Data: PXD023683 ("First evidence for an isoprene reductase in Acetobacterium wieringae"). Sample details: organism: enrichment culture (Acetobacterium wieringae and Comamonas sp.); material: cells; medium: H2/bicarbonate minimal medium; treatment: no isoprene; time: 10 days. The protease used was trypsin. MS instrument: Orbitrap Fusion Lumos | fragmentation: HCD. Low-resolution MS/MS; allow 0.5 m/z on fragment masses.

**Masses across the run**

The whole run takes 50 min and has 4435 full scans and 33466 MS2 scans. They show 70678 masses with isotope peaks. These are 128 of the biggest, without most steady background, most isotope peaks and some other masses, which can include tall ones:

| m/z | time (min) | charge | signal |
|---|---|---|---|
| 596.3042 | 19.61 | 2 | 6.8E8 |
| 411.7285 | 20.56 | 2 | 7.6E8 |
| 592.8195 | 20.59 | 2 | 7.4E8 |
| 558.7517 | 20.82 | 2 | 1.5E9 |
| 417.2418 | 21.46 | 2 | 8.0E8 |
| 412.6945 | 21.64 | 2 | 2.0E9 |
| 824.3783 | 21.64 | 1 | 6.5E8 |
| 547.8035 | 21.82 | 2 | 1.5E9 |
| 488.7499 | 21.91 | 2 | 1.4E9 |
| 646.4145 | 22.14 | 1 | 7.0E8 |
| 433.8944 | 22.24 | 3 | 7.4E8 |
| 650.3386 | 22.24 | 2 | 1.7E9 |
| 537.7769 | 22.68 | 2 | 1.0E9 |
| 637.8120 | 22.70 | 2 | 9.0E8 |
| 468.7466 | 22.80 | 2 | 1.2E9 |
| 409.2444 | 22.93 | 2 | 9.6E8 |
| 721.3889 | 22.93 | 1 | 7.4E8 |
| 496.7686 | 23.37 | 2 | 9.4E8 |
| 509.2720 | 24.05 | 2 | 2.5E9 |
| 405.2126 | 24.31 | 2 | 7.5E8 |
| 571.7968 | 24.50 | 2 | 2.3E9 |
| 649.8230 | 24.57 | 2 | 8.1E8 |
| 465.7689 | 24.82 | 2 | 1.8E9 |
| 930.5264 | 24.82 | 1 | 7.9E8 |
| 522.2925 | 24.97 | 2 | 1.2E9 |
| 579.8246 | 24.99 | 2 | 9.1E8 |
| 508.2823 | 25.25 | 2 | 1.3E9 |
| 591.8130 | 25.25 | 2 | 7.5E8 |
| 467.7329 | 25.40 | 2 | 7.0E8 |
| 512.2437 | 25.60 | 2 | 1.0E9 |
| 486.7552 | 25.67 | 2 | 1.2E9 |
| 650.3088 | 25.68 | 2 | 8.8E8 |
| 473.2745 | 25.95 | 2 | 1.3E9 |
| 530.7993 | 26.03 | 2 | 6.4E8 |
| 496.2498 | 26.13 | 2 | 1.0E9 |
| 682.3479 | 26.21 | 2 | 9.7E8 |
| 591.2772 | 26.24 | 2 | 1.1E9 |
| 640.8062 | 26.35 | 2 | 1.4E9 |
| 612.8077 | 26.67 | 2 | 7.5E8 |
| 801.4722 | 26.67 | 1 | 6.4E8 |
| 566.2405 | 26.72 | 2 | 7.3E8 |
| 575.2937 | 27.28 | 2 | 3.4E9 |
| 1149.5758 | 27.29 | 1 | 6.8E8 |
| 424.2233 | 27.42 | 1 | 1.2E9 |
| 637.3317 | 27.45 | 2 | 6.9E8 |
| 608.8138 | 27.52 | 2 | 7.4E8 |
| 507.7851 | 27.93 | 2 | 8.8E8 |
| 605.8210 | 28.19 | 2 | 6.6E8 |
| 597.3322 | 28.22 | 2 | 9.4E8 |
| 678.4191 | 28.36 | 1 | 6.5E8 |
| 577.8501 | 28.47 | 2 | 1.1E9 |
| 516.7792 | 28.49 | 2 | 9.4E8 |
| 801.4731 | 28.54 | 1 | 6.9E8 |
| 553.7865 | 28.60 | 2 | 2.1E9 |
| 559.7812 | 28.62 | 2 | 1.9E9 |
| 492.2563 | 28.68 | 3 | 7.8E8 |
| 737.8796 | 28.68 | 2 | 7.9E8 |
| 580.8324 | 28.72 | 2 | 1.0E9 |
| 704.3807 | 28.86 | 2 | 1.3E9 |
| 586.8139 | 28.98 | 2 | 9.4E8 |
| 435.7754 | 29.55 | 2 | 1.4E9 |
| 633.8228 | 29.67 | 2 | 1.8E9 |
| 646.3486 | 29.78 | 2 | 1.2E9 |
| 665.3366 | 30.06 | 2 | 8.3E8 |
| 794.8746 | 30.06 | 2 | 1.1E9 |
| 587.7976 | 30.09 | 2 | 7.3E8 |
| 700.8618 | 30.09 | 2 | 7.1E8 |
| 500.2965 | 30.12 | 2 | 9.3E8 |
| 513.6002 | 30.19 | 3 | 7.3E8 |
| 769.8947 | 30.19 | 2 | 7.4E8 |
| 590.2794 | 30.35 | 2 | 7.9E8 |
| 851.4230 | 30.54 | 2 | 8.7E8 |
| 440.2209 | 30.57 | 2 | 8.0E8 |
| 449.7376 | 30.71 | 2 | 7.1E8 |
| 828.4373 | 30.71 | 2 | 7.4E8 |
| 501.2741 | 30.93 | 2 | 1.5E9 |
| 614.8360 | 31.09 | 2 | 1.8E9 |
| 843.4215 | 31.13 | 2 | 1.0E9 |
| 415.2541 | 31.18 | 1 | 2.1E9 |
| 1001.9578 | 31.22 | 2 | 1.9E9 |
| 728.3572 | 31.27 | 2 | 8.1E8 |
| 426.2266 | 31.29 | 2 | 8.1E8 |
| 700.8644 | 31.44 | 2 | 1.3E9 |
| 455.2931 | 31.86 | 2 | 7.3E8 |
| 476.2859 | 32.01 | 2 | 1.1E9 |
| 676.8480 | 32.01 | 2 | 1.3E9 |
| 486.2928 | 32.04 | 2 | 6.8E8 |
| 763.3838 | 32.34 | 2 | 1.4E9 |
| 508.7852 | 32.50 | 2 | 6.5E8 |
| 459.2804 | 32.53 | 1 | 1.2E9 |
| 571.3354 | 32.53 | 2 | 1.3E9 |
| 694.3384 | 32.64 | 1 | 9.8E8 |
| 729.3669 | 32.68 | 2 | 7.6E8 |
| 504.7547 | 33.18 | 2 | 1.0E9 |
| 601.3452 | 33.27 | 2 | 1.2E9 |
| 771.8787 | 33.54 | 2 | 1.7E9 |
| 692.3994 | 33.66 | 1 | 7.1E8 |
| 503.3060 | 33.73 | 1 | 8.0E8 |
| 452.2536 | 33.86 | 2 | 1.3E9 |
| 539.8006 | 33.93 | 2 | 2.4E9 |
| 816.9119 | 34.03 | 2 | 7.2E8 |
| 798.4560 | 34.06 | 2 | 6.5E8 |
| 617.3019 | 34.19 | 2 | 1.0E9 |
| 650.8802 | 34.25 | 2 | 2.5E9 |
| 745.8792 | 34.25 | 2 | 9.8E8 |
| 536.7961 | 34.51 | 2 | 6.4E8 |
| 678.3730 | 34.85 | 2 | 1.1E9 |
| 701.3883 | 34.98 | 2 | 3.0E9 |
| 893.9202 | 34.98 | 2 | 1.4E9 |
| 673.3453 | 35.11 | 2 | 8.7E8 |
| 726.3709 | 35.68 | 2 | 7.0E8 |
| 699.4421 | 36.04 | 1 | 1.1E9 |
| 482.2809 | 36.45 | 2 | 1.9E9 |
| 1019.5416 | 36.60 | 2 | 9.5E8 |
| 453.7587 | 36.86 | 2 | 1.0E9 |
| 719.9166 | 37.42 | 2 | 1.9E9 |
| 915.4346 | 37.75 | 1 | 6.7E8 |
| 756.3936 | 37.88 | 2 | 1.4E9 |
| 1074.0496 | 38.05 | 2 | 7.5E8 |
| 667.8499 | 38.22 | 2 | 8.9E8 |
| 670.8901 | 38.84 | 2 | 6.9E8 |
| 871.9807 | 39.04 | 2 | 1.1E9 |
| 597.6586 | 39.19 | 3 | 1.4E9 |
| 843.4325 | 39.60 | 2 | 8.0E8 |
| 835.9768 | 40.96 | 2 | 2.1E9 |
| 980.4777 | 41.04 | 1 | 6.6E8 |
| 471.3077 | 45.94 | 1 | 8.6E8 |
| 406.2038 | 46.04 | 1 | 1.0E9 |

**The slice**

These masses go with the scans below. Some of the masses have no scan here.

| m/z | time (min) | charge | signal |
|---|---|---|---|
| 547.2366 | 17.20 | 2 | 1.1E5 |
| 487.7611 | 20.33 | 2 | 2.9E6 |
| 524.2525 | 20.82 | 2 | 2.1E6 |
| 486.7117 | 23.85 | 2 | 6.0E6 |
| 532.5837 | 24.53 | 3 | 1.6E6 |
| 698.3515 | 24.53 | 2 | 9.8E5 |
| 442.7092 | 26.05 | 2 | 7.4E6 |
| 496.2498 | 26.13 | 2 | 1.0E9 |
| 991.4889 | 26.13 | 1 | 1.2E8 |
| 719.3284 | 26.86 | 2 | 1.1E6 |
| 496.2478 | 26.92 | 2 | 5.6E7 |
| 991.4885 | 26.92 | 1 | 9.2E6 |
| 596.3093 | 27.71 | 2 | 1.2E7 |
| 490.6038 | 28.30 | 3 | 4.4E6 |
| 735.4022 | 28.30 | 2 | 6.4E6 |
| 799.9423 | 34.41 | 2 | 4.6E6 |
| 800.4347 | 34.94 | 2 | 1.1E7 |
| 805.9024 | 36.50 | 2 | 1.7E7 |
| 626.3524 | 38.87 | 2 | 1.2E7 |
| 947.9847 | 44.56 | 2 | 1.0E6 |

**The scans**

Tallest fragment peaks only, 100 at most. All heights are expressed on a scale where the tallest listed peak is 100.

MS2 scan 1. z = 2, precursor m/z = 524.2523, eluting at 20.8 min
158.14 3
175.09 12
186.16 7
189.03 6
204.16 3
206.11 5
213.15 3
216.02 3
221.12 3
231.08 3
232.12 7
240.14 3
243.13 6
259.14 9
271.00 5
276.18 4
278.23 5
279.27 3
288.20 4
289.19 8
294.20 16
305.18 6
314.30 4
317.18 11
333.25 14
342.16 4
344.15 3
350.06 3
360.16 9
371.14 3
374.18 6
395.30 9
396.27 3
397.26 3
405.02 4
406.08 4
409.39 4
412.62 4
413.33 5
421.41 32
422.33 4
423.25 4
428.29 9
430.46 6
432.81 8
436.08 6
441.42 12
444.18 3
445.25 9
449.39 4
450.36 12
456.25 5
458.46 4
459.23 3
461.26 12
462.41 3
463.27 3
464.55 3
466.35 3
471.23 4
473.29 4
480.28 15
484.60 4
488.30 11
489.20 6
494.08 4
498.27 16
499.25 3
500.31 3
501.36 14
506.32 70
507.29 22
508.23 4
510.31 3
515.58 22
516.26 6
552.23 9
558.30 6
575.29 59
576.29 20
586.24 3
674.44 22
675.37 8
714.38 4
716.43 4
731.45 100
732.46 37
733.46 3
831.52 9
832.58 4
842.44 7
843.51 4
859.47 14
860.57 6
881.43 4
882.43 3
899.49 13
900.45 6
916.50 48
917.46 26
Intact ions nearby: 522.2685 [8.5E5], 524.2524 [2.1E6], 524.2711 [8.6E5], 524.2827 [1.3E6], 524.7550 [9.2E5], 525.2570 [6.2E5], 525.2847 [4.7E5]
First choice: MGQGVNQTGR
ID confidence: near certain, 99%
Marked peaks: 175.09: y1, 232.12: y2, 333.25: y3, 461.26: y4, 575.29: y5, 674.44: y6, 731.45: y7, 859.47: y8, 916.50: y9, 189.03: b2, 317.18: b3, 374.18: b4, 473.29: b5, 158.14: y1-NH3, 558.30: y5-NH3, 714.38: y7-NH3, 842.44: y8-NH3, 421.41: y8-H2O(2+), 899.49: y9-NH3, 456.25: b5-NH3, 289.19: a3, 445.25: a5, 515.58: p-H2O(2+), 462.41: y4 13C, 576.29: y5 13C, 675.37: y6 13C, 732.46: y7 13C, 843.51: y8-NH3 13C, 860.57: y8 13C, 900.45: y9-NH3 13C, 917.46: y9 13C

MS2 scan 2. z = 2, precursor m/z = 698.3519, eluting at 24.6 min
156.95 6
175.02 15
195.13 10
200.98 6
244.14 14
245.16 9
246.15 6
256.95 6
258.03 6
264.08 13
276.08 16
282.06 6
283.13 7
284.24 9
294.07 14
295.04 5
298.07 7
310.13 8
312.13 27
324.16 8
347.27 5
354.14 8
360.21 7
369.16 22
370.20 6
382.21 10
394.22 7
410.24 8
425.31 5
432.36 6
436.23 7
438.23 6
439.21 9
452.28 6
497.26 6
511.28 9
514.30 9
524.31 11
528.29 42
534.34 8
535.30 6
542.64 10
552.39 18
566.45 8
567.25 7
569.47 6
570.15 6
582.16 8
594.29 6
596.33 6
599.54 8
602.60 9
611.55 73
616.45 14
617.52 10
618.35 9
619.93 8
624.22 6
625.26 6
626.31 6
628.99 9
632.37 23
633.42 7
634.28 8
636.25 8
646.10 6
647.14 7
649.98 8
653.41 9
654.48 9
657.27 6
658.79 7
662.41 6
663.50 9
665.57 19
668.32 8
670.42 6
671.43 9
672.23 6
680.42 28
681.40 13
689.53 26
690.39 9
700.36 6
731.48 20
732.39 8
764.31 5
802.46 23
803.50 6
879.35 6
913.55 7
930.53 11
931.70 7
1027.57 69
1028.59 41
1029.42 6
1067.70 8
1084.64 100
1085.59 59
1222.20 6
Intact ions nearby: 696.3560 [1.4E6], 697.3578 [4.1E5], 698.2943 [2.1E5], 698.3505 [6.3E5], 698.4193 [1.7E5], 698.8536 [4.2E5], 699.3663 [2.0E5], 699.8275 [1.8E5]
First choice: SSHGPQAVSLQER
ID confidence: near certain, 99%
Marked peaks: 432.36: y3, 632.37: y5, 731.48: y6, 802.46: y7, 930.53: y8, 1027.57: y9, 514.30: y9(2+), 1084.64: y10, 312.13: b3, 369.16: b4, 594.29: b6, 764.31: b8, 528.29: y4-NH3, 913.55: y8-NH3, 294.07: b3-H2O, 284.24: a3, 438.23: a5, 175.02: b2 or y1, 611.55: y11(2+) or b12(2+), 689.53: p-H2O(2+), 370.20: b4 13C, 633.42: y5 13C, 732.39: y6 13C, 803.50: y7 13C, 931.70: y8 13C, 1028.59: y9 13C, 1085.59: y10 13C

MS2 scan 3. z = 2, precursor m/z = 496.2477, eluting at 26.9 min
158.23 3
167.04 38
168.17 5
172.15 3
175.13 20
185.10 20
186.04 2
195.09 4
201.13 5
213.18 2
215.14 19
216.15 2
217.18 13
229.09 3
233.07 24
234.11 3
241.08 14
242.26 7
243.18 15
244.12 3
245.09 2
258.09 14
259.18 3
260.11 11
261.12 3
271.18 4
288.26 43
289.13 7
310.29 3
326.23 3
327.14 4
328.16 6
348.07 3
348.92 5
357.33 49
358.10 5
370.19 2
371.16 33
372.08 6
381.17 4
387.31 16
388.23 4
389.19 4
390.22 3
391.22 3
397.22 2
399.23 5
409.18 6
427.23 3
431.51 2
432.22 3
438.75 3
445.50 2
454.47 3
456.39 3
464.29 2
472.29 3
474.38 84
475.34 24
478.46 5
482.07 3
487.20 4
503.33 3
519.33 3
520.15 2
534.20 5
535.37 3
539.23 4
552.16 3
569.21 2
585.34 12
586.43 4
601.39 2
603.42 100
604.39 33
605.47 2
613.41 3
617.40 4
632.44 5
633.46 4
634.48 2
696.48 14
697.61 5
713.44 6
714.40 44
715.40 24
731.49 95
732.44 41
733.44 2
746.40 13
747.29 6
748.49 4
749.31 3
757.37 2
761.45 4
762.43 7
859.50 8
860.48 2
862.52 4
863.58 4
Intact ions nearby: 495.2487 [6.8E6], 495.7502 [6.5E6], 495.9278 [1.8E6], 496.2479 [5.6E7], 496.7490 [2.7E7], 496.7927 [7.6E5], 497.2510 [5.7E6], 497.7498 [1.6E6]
First choice: EMQESVLR
ID confidence: near certain, 98%
Marked peaks: 175.13: y1, 288.26: y2, 387.31: y3, 474.38: y4, 603.42: y5, 731.49: y6, 862.52: y7, 389.19: b3, 271.18: y2-NH3, 456.39: y4-H2O, 585.34: y5-H2O, 713.44: y6-H2O, 714.40: y6-NH3, 243.18: b2-H2O, 371.16: b3-H2O, 233.07: a2, 388.23: y3 13C, 475.34: y4 13C, 604.39: y5 13C, 715.40: y6-NH3 13C, 732.44: y6 13C

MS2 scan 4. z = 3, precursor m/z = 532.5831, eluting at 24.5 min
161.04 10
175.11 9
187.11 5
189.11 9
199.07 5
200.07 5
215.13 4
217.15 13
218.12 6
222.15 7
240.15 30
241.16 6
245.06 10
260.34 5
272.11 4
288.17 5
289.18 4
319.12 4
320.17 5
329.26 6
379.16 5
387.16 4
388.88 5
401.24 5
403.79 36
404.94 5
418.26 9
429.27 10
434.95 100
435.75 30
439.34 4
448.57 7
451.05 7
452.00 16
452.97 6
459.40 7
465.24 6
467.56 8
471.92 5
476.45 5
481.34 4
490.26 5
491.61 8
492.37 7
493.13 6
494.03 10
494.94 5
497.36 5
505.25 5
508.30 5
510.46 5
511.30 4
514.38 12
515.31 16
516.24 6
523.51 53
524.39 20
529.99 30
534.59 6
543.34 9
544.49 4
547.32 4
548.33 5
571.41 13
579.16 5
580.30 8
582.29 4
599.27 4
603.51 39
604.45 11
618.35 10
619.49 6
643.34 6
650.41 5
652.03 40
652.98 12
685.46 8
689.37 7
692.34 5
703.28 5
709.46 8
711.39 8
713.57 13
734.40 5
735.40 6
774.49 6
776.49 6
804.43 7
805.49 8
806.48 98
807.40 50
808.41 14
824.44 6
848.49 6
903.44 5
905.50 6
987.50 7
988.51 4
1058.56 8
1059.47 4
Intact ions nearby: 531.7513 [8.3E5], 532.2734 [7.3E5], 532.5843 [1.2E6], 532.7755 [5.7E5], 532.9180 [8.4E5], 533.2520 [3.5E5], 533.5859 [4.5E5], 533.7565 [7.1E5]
First choice: no confident match

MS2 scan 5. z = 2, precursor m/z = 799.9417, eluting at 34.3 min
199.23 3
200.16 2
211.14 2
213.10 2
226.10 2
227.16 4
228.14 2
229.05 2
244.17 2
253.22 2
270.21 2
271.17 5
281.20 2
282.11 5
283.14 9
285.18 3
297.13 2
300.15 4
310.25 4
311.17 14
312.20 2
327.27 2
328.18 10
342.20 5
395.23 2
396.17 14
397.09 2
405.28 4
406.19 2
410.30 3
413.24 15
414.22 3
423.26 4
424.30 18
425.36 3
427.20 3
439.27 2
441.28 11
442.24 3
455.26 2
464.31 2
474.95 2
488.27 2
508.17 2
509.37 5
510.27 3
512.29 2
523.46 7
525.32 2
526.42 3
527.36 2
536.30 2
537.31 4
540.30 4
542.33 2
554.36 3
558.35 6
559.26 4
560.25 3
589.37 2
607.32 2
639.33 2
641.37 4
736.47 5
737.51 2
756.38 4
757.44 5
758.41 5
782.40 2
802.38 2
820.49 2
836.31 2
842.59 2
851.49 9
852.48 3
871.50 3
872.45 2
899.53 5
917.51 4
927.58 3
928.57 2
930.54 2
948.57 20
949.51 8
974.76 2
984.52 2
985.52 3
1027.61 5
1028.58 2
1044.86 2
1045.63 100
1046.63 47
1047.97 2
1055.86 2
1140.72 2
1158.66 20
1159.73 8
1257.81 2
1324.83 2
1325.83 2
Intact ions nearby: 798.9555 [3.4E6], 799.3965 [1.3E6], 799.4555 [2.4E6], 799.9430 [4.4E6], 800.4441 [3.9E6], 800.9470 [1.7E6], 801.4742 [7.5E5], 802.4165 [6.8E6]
First choice: IGNGVIPPPITTEYK
ID confidence: near certain, 99%
Marked peaks: 310.25: y2, 439.27: y3, 540.30: y4, 641.37: y5, 851.49: y7, 948.57: y8, 1045.63: y9, 1158.66: y10, 285.18: b3, 342.20: b4, 441.28: b5, 554.36: b6, 736.47: y6-H2O, 1027.61: y9-H2O, 423.26: b5-H2O, 424.30: b5-NH3, 537.31: b6-NH3, 413.24: a5, 526.42: a6, 425.36: b5-NH3 13C, 442.24: b5 13C, 737.51: y6-H2O 13C, 852.48: y7 13C, 949.51: y8 13C, 1046.63: y9 13C, 1159.73: y10 13C

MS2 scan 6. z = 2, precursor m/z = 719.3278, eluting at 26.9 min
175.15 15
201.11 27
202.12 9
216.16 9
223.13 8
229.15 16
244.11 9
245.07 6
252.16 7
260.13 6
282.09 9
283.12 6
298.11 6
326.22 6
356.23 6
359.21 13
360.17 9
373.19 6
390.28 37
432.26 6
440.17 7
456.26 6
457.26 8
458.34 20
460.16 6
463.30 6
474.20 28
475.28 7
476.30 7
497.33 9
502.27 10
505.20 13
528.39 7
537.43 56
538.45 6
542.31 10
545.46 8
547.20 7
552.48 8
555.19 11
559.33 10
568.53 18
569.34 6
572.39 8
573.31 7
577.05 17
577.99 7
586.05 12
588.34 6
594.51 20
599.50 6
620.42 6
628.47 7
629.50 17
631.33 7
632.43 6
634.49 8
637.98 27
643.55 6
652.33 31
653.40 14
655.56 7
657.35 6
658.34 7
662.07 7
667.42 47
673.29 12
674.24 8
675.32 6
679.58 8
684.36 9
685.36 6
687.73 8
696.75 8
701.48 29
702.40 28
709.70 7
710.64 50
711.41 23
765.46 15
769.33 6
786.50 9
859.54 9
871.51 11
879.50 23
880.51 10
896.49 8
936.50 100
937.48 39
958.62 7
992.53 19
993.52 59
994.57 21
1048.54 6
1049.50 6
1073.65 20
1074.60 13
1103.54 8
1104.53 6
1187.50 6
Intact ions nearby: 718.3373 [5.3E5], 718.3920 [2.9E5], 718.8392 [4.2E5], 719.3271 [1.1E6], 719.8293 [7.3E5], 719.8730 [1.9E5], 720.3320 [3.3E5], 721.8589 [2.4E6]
First choice: YSNHGNIFDQSR
ID confidence: near certain, 99%
Marked peaks: 175.15: y1, 390.28: y3, 505.20: y4, 652.33: y5, 765.46: y6, 879.50: y7, 936.50: y8, 1073.65: y9, 537.43: y9(2+), 594.51: y10(2+), 637.98: y11(2+), 502.27: b4, 559.33: b5, 673.29: b6, 786.50: b7, 1048.54: b9, 373.19: y3-NH3, 542.31: b5-NH3, 769.33: b7-NH3, 223.13: a2, 474.20: a4, 710.64: p-H2O(2+), 653.40: y5 13C, 880.51: y7 13C, 937.48: y8 13C, 1074.60: y9 13C

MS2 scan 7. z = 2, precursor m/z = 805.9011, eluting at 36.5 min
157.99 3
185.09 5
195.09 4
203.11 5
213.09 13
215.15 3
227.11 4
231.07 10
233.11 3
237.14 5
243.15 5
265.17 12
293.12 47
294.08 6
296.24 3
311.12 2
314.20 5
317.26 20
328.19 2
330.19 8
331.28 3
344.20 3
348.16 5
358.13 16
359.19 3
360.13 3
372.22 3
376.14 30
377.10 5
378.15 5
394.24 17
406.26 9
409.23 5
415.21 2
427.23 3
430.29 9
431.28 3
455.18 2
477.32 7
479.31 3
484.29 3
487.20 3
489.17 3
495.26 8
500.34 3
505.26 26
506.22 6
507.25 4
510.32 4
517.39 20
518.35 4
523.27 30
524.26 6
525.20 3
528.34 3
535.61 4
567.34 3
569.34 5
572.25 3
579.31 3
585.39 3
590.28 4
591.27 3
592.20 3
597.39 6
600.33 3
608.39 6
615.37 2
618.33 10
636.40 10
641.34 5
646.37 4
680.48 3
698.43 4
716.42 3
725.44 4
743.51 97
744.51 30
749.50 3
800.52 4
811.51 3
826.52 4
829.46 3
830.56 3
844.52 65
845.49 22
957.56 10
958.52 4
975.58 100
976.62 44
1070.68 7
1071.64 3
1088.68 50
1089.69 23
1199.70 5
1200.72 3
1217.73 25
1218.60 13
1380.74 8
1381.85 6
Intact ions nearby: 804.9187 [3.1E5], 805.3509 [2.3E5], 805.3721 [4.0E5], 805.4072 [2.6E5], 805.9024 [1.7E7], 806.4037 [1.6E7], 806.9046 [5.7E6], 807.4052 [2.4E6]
First choice: ETYEIMTPESIGLK
ID confidence: near certain, 99%
Marked peaks: 317.26: y3, 430.29: y4, 517.39: y5, 646.37: y6, 743.51: y7, 844.52: y8, 975.58: y9, 1088.68: y10, 1217.73: y11, 1380.74: y12, 231.07: b2, 394.24: b3, 523.27: b4, 636.40: b5, 500.34: y5-NH3, 725.44: y7-H2O, 826.52: y8-H2O, 957.56: y9-H2O, 1070.68: y10-H2O, 1199.70: y11-H2O, 213.09: b2-H2O, 376.14: b3-H2O, 505.26: b4-H2O, 618.33: b5-H2O, 203.11: a2, 495.26: a4, 608.39: a5, 377.10: b3-H2O 13C, 431.28: y4 13C, 506.22: b4-H2O 13C, 518.35: y5 13C, 524.26: b4 13C, 744.51: y7 13C, 845.49: y8 13C, 976.62: y9 13C, 1089.69: y10 13C, 1218.60: y11 13C, 1381.85: y12 13C

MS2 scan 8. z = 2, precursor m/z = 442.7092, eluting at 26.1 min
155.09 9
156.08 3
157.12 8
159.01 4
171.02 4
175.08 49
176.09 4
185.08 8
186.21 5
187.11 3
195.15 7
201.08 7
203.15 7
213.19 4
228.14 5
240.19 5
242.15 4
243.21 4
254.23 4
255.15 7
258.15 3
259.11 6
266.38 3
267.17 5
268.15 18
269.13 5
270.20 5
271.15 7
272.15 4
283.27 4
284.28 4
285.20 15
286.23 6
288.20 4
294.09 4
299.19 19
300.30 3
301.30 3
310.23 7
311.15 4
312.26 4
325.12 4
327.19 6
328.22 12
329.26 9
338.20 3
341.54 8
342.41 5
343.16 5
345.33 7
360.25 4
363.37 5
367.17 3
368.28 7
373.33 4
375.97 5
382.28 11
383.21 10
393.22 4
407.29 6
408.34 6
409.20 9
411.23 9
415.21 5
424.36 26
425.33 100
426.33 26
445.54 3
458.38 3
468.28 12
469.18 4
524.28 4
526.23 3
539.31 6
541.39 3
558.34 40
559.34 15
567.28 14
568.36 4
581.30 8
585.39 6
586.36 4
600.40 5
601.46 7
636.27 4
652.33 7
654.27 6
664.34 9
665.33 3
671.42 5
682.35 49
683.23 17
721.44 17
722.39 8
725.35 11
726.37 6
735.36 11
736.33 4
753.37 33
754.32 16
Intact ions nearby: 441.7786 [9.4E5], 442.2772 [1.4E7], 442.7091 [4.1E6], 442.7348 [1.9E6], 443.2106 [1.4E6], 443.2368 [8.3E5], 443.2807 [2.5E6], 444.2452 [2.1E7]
First choice: TGDHGVDAI
ID confidence: likely, 65%
Marked peaks: 203.15: y2, 411.23: b4, 468.28: b5, 567.28: b6, 682.35: b7, 753.37: b8, 393.22: b4-H2O, 664.34: b7-H2O, 735.36: b8-H2O, 725.35: a8, 469.18: b5 13C, 568.36: b6 13C, 665.33: b7-H2O 13C, 683.23: b7 13C, 736.33: b8-H2O 13C, 754.32: b8 13C

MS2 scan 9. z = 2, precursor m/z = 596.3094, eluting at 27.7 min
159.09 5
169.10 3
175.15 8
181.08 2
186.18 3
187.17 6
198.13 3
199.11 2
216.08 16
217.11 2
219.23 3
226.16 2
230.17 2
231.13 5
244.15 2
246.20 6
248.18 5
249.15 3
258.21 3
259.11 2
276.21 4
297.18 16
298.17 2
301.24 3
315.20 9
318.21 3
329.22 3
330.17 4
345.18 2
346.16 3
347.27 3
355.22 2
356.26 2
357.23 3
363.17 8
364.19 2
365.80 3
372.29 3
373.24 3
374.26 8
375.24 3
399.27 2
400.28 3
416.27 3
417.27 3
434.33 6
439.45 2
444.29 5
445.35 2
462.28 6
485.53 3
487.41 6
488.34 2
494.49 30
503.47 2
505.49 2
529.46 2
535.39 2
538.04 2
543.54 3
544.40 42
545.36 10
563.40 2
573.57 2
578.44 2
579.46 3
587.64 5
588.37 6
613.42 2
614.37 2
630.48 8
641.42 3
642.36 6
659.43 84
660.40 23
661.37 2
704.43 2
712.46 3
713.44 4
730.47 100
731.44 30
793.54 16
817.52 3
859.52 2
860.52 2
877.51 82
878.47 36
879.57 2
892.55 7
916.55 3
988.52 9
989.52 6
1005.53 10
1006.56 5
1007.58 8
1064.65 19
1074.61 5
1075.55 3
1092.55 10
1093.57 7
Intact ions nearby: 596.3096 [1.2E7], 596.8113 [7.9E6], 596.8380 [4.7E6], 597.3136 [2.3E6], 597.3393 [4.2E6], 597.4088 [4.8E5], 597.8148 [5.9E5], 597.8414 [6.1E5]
First choice: VSQFAN(+0.98)GLQAR
ID confidence: very likely, 95%
Marked peaks: 175.15: y1, 246.20: y2, 374.26: y3, 487.41: y4, 544.40: y5, 659.43: y6, 730.47: y7, 877.51: y8, 1005.53: y9, 1092.55: y10, 187.17: b2, 315.20: b3, 462.28: b4, 357.23: y3-NH3, 641.42: y6-H2O, 642.36: y6-NH3, 713.44: y7-NH3, 988.52: y9-NH3, 1074.61: y10-H2O, 169.10: b2-H2O, 297.18: b3-H2O, 444.29: b4-H2O, 159.09: a2, 434.33: a4, 375.24: y3 13C, 488.34: y4 13C, 545.36: y5 13C, 660.40: y6 13C, 731.44: y7 13C, 878.47: y8 13C, 1006.56: y9 13C, 1093.57: y10 13C

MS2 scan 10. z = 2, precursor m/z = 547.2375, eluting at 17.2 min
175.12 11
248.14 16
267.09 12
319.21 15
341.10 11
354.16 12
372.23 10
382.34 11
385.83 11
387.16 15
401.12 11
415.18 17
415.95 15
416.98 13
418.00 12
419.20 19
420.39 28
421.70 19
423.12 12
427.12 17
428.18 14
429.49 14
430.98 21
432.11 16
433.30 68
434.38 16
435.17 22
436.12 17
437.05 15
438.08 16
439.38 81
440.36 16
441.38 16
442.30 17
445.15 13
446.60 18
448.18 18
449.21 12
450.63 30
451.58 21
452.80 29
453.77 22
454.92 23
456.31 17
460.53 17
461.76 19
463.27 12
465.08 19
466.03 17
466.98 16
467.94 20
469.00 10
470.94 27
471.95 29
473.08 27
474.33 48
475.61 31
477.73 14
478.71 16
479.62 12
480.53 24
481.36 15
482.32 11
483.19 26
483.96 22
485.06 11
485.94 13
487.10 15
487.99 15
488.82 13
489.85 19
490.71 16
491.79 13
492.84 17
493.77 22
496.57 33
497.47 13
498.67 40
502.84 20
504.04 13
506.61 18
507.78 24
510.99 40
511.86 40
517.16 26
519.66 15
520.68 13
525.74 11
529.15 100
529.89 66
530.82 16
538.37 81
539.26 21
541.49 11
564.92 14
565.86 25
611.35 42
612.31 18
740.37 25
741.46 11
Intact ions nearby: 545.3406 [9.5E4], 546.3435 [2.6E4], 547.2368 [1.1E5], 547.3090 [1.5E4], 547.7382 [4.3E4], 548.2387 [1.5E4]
First choice: TDHEHSPDR
ID confidence: near certain, 99%
Marked peaks: 175.12: y1, 387.16: y3, 474.33: y4, 611.35: y5, 740.37: y6, 439.38: y7(2+), 354.16: b3, 483.19: b4, 538.37: p-H2O(2+), 612.31: y5 13C, 741.46: y6 13C

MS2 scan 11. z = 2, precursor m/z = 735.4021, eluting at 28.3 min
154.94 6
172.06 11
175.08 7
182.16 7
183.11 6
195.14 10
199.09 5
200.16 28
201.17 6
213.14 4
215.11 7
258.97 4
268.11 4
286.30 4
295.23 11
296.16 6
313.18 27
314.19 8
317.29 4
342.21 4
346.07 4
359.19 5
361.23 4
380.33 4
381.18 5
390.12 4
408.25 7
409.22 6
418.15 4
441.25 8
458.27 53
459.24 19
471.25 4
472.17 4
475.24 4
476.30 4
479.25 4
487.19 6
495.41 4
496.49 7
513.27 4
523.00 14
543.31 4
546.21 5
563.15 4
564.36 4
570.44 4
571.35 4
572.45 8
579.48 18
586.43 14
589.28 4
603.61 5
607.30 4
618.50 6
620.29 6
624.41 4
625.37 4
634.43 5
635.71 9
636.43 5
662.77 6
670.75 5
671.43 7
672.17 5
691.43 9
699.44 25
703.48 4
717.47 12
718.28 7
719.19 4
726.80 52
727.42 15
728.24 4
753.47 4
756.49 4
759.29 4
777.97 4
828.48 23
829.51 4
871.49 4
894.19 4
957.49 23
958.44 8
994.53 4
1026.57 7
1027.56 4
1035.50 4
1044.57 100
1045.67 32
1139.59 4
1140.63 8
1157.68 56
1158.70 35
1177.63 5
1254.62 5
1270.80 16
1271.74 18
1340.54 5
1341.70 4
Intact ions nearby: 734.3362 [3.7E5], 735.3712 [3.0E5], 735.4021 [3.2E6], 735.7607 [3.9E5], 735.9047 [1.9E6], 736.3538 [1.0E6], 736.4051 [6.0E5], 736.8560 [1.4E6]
First choice: QAIISEELKPGER
ID confidence: near certain, 99%
Marked peaks: 175.08: y1, 361.23: y3, 458.27: y4, 586.43: y5, 699.44: y6, 828.48: y7, 957.49: y8, 1044.57: y9, 523.00: y9(2+), 1157.68: y10, 579.48: y10(2+), 1270.80: y11, 671.43: y12(2+), 200.16: b2, 313.18: b3, 513.27: b5, 441.25: y4-NH3, 1026.57: y9-H2O, 1139.59: y10-H2O, 1140.63: y10-NH3, 182.16: b2-H2O, 295.23: b3-H2O, 408.25: b4-H2O, 495.41: b5-H2O, 624.41: b6-H2O, 753.47: b7-H2O, 994.53: b9-H2O, 172.06: a2, 726.80: p-H2O(2+), 459.24: y4 13C, 829.51: y7 13C, 958.44: y8 13C, 1045.67: y9 13C, 1158.70: y10 13C

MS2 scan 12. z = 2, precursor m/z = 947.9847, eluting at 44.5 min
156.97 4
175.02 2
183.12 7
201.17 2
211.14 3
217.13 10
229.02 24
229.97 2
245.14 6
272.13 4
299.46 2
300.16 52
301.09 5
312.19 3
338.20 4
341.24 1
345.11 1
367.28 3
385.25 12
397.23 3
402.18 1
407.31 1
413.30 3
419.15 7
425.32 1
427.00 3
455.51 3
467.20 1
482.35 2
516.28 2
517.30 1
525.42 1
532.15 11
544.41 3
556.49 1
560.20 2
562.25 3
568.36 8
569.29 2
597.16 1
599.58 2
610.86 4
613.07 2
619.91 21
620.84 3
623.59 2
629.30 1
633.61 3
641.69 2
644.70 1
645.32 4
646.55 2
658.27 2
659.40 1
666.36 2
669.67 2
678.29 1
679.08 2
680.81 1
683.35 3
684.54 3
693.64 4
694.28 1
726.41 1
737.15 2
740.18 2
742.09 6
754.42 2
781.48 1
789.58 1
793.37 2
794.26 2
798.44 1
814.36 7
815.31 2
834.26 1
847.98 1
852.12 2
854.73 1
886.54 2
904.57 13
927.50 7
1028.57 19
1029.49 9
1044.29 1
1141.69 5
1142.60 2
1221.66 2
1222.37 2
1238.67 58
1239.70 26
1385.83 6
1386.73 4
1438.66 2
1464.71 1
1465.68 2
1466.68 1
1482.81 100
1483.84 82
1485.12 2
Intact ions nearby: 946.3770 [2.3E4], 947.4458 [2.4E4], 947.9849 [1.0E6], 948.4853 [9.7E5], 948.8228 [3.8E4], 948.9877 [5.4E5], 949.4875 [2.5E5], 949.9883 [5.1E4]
First choice: LDAIPFPITLMDTEYR
ID confidence: near certain, 99%
Marked peaks: 338.20: y2, 568.36: y4, 683.35: y5, 814.36: y6, 927.50: y7, 1028.57: y8, 1141.69: y9, 1238.67: y10, 619.91: y10(2+), 1385.83: y11, 693.64: y11(2+), 1482.81: y12, 742.09: y12(2+), 229.02: b2, 300.16: b3, 413.30: b4, 610.86: y10-H2O(2+), 211.14: b2-H2O, 272.13: a3, 385.25: a4, 482.35: a5, 569.29: y4 13C, 815.31: y6 13C, 1029.49: y8 13C, 1142.60: y9 13C, 1239.70: y10 13C, 1386.73: y11 13C, 1483.84: y12 13C

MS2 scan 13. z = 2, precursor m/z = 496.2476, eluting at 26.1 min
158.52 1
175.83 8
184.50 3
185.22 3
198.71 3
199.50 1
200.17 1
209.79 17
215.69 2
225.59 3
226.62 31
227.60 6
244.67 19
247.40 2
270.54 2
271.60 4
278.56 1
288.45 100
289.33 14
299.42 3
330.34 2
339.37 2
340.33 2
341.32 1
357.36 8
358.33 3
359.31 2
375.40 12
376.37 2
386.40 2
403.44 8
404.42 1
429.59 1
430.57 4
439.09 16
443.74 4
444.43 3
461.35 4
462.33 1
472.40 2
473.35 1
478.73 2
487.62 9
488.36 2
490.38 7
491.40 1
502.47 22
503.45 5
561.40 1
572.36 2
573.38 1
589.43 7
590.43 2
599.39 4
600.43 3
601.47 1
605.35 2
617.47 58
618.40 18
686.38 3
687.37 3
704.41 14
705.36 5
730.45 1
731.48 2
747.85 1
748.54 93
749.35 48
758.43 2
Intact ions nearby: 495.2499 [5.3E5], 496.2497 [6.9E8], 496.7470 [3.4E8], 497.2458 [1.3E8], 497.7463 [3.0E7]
First choice: DKMDVDIR
ID confidence: near certain, 99%
Marked peaks: 288.45: y2, 403.44: y3, 502.47: y4, 617.47: y5, 748.54: y6, 439.09: y7(2+), 375.40: b3, 490.38: b4, 589.43: b5, 704.41: b6, 599.39: y5-H2O, 357.36: b3-H2O, 472.40: b4-H2O, 686.38: b6-H2O, 487.62: p-H2O(2+), 376.37: b3 13C, 404.42: y3 13C, 491.40: b4 13C, 503.45: y4 13C, 590.43: b5 13C, 618.40: y5 13C, 705.36: b6 13C, 749.35: y6 13C

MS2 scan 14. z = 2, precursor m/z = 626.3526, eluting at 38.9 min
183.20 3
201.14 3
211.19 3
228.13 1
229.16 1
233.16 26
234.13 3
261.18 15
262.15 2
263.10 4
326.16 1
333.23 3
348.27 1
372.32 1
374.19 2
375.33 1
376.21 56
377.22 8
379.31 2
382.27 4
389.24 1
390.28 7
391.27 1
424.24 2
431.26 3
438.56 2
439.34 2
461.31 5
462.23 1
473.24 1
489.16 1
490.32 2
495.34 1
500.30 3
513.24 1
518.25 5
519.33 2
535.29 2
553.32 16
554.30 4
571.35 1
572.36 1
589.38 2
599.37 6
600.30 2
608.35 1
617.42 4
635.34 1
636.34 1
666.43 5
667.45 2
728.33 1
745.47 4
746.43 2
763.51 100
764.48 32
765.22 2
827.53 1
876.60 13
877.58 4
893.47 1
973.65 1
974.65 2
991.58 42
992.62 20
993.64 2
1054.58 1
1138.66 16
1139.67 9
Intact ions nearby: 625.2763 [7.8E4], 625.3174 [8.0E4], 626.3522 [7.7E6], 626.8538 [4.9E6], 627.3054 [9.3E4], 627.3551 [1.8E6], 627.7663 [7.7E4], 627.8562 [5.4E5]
First choice: IFDIPIYGSVK
ID confidence: near certain, 99%
Marked peaks: 333.23: y3, 390.28: y4, 553.32: y5, 666.43: y6, 763.51: y7, 382.27: y7(2+), 876.60: y8, 991.58: y9, 1138.66: y10, 261.18: b2, 376.21: b3, 745.47: y7-H2O, 233.16: a2, 461.31: a4, 617.42: p-H2O(2+), 377.22: b3 13C, 391.27: y4 13C, 554.30: y5 13C, 667.45: y6 13C, 764.48: y7 13C, 877.58: y8 13C, 992.62: y9 13C, 1139.67: y10 13C

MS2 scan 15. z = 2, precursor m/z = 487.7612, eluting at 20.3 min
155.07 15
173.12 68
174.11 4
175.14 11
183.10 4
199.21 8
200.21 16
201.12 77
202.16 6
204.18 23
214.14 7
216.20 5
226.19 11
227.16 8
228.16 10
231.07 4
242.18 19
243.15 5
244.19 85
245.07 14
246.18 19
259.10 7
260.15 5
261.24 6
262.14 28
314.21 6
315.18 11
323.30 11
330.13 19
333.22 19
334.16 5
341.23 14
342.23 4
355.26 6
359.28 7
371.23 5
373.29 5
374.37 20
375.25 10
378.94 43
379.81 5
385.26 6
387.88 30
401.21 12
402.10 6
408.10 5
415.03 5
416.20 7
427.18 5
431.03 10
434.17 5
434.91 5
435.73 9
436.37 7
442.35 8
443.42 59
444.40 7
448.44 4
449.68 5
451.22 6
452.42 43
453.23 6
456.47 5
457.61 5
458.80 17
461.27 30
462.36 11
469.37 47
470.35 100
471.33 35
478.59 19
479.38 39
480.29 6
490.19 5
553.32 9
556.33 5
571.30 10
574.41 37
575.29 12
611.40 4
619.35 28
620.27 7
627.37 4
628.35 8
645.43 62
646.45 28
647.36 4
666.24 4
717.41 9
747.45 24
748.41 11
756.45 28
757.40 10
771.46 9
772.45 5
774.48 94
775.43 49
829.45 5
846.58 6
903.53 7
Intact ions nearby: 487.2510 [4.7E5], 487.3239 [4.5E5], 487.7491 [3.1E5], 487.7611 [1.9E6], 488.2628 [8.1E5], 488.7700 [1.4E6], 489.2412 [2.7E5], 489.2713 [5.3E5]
First choice: AEEALKEGK
ID confidence: near certain, 99%
Marked peaks: 204.18: y2, 333.22: y3, 461.27: y4, 574.41: y5, 645.43: y6, 323.30: y6(2+), 774.48: y7, 387.88: y7(2+), 903.53: y8, 452.42: y8(2+), 201.12: b2, 330.13: b3, 401.21: b4, 771.46: b7, 315.18: y3-H2O, 556.33: y5-H2O, 627.37: y6-H2O, 756.45: y7-H2O, 183.10: b2-H2O, 173.12: a2, 462.36: y4 13C, 575.29: y5 13C, 646.45: y6 13C, 772.45: b7 13C, 775.43: y7 13C

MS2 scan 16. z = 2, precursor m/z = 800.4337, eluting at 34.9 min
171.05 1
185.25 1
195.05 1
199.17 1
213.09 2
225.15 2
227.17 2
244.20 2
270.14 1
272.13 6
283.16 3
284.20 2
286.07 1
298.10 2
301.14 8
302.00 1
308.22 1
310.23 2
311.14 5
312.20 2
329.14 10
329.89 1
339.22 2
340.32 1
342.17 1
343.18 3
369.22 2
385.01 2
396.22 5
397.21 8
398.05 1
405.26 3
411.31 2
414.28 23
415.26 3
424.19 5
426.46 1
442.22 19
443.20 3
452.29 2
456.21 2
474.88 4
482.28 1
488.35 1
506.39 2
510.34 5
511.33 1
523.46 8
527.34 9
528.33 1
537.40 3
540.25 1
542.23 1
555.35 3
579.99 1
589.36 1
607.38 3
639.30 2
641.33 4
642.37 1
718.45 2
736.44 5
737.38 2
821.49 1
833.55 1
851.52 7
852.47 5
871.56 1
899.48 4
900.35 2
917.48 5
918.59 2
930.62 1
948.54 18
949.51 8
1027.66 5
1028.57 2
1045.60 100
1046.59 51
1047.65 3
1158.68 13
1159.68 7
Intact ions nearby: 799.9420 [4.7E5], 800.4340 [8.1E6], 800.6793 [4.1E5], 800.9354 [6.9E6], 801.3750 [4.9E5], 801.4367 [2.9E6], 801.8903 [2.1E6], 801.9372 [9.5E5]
Relative to scan 5, this peptide measures about 0.98 Da heavier. The peaks in common include scan 5's y2, y5, y7, y8, y9 and y10.
First choice: IGN(+0.98)GVIPPPITTEYK
ID confidence: near certain, 98%
Marked peaks: 310.23: y2, 641.33: y5, 851.52: y7, 948.54: y8, 474.88: y8(2+), 1045.60: y9, 523.46: y9(2+), 1158.68: y10, 343.18: b4, 442.22: b5, 555.35: b6, 736.44: y6-H2O, 1027.66: y9-H2O, 424.19: b5-H2O, 537.40: b6-H2O, 414.28: a5, 527.34: a6, 443.20: b5 13C, 642.37: y5 13C, 852.47: y7 13C, 949.51: y8 13C, 1046.59: y9 13C, 1159.68: y10 13C

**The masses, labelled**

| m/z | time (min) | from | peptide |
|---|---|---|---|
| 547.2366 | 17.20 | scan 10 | TDHEHSPDR |
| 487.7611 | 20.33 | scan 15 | AEEALKEGK |
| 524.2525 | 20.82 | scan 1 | MGQGVNQTGR |
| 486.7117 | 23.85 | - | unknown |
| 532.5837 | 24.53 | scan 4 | unknown |
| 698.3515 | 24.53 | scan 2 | SSHGPQAVSLQER |
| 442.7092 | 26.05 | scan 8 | TGDHGVDAI (uncertain) |
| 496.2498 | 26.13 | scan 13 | DKMDVDIR |
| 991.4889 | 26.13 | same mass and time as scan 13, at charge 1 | DKMDVDIR |
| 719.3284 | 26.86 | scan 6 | YSNHGNIFDQSR |
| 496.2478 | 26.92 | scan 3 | EMQESVLR |
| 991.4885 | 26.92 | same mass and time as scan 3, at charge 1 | EMQESVLR |
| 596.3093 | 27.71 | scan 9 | VSQFAN(+0.98)GLQAR |
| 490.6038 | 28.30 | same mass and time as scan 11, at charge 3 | QAIISEELKPGER |
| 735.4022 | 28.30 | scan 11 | QAIISEELKPGER |
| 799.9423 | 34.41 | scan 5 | IGNGVIPPPITTEYK |
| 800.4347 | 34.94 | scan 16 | IGN(+0.98)GVIPPPITTEYK |
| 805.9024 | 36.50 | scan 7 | ETYEIMTPESIGLK |
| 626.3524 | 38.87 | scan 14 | IFDIPIYGSVK |
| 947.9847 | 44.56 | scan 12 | LDAIPFPITLMDTEYR |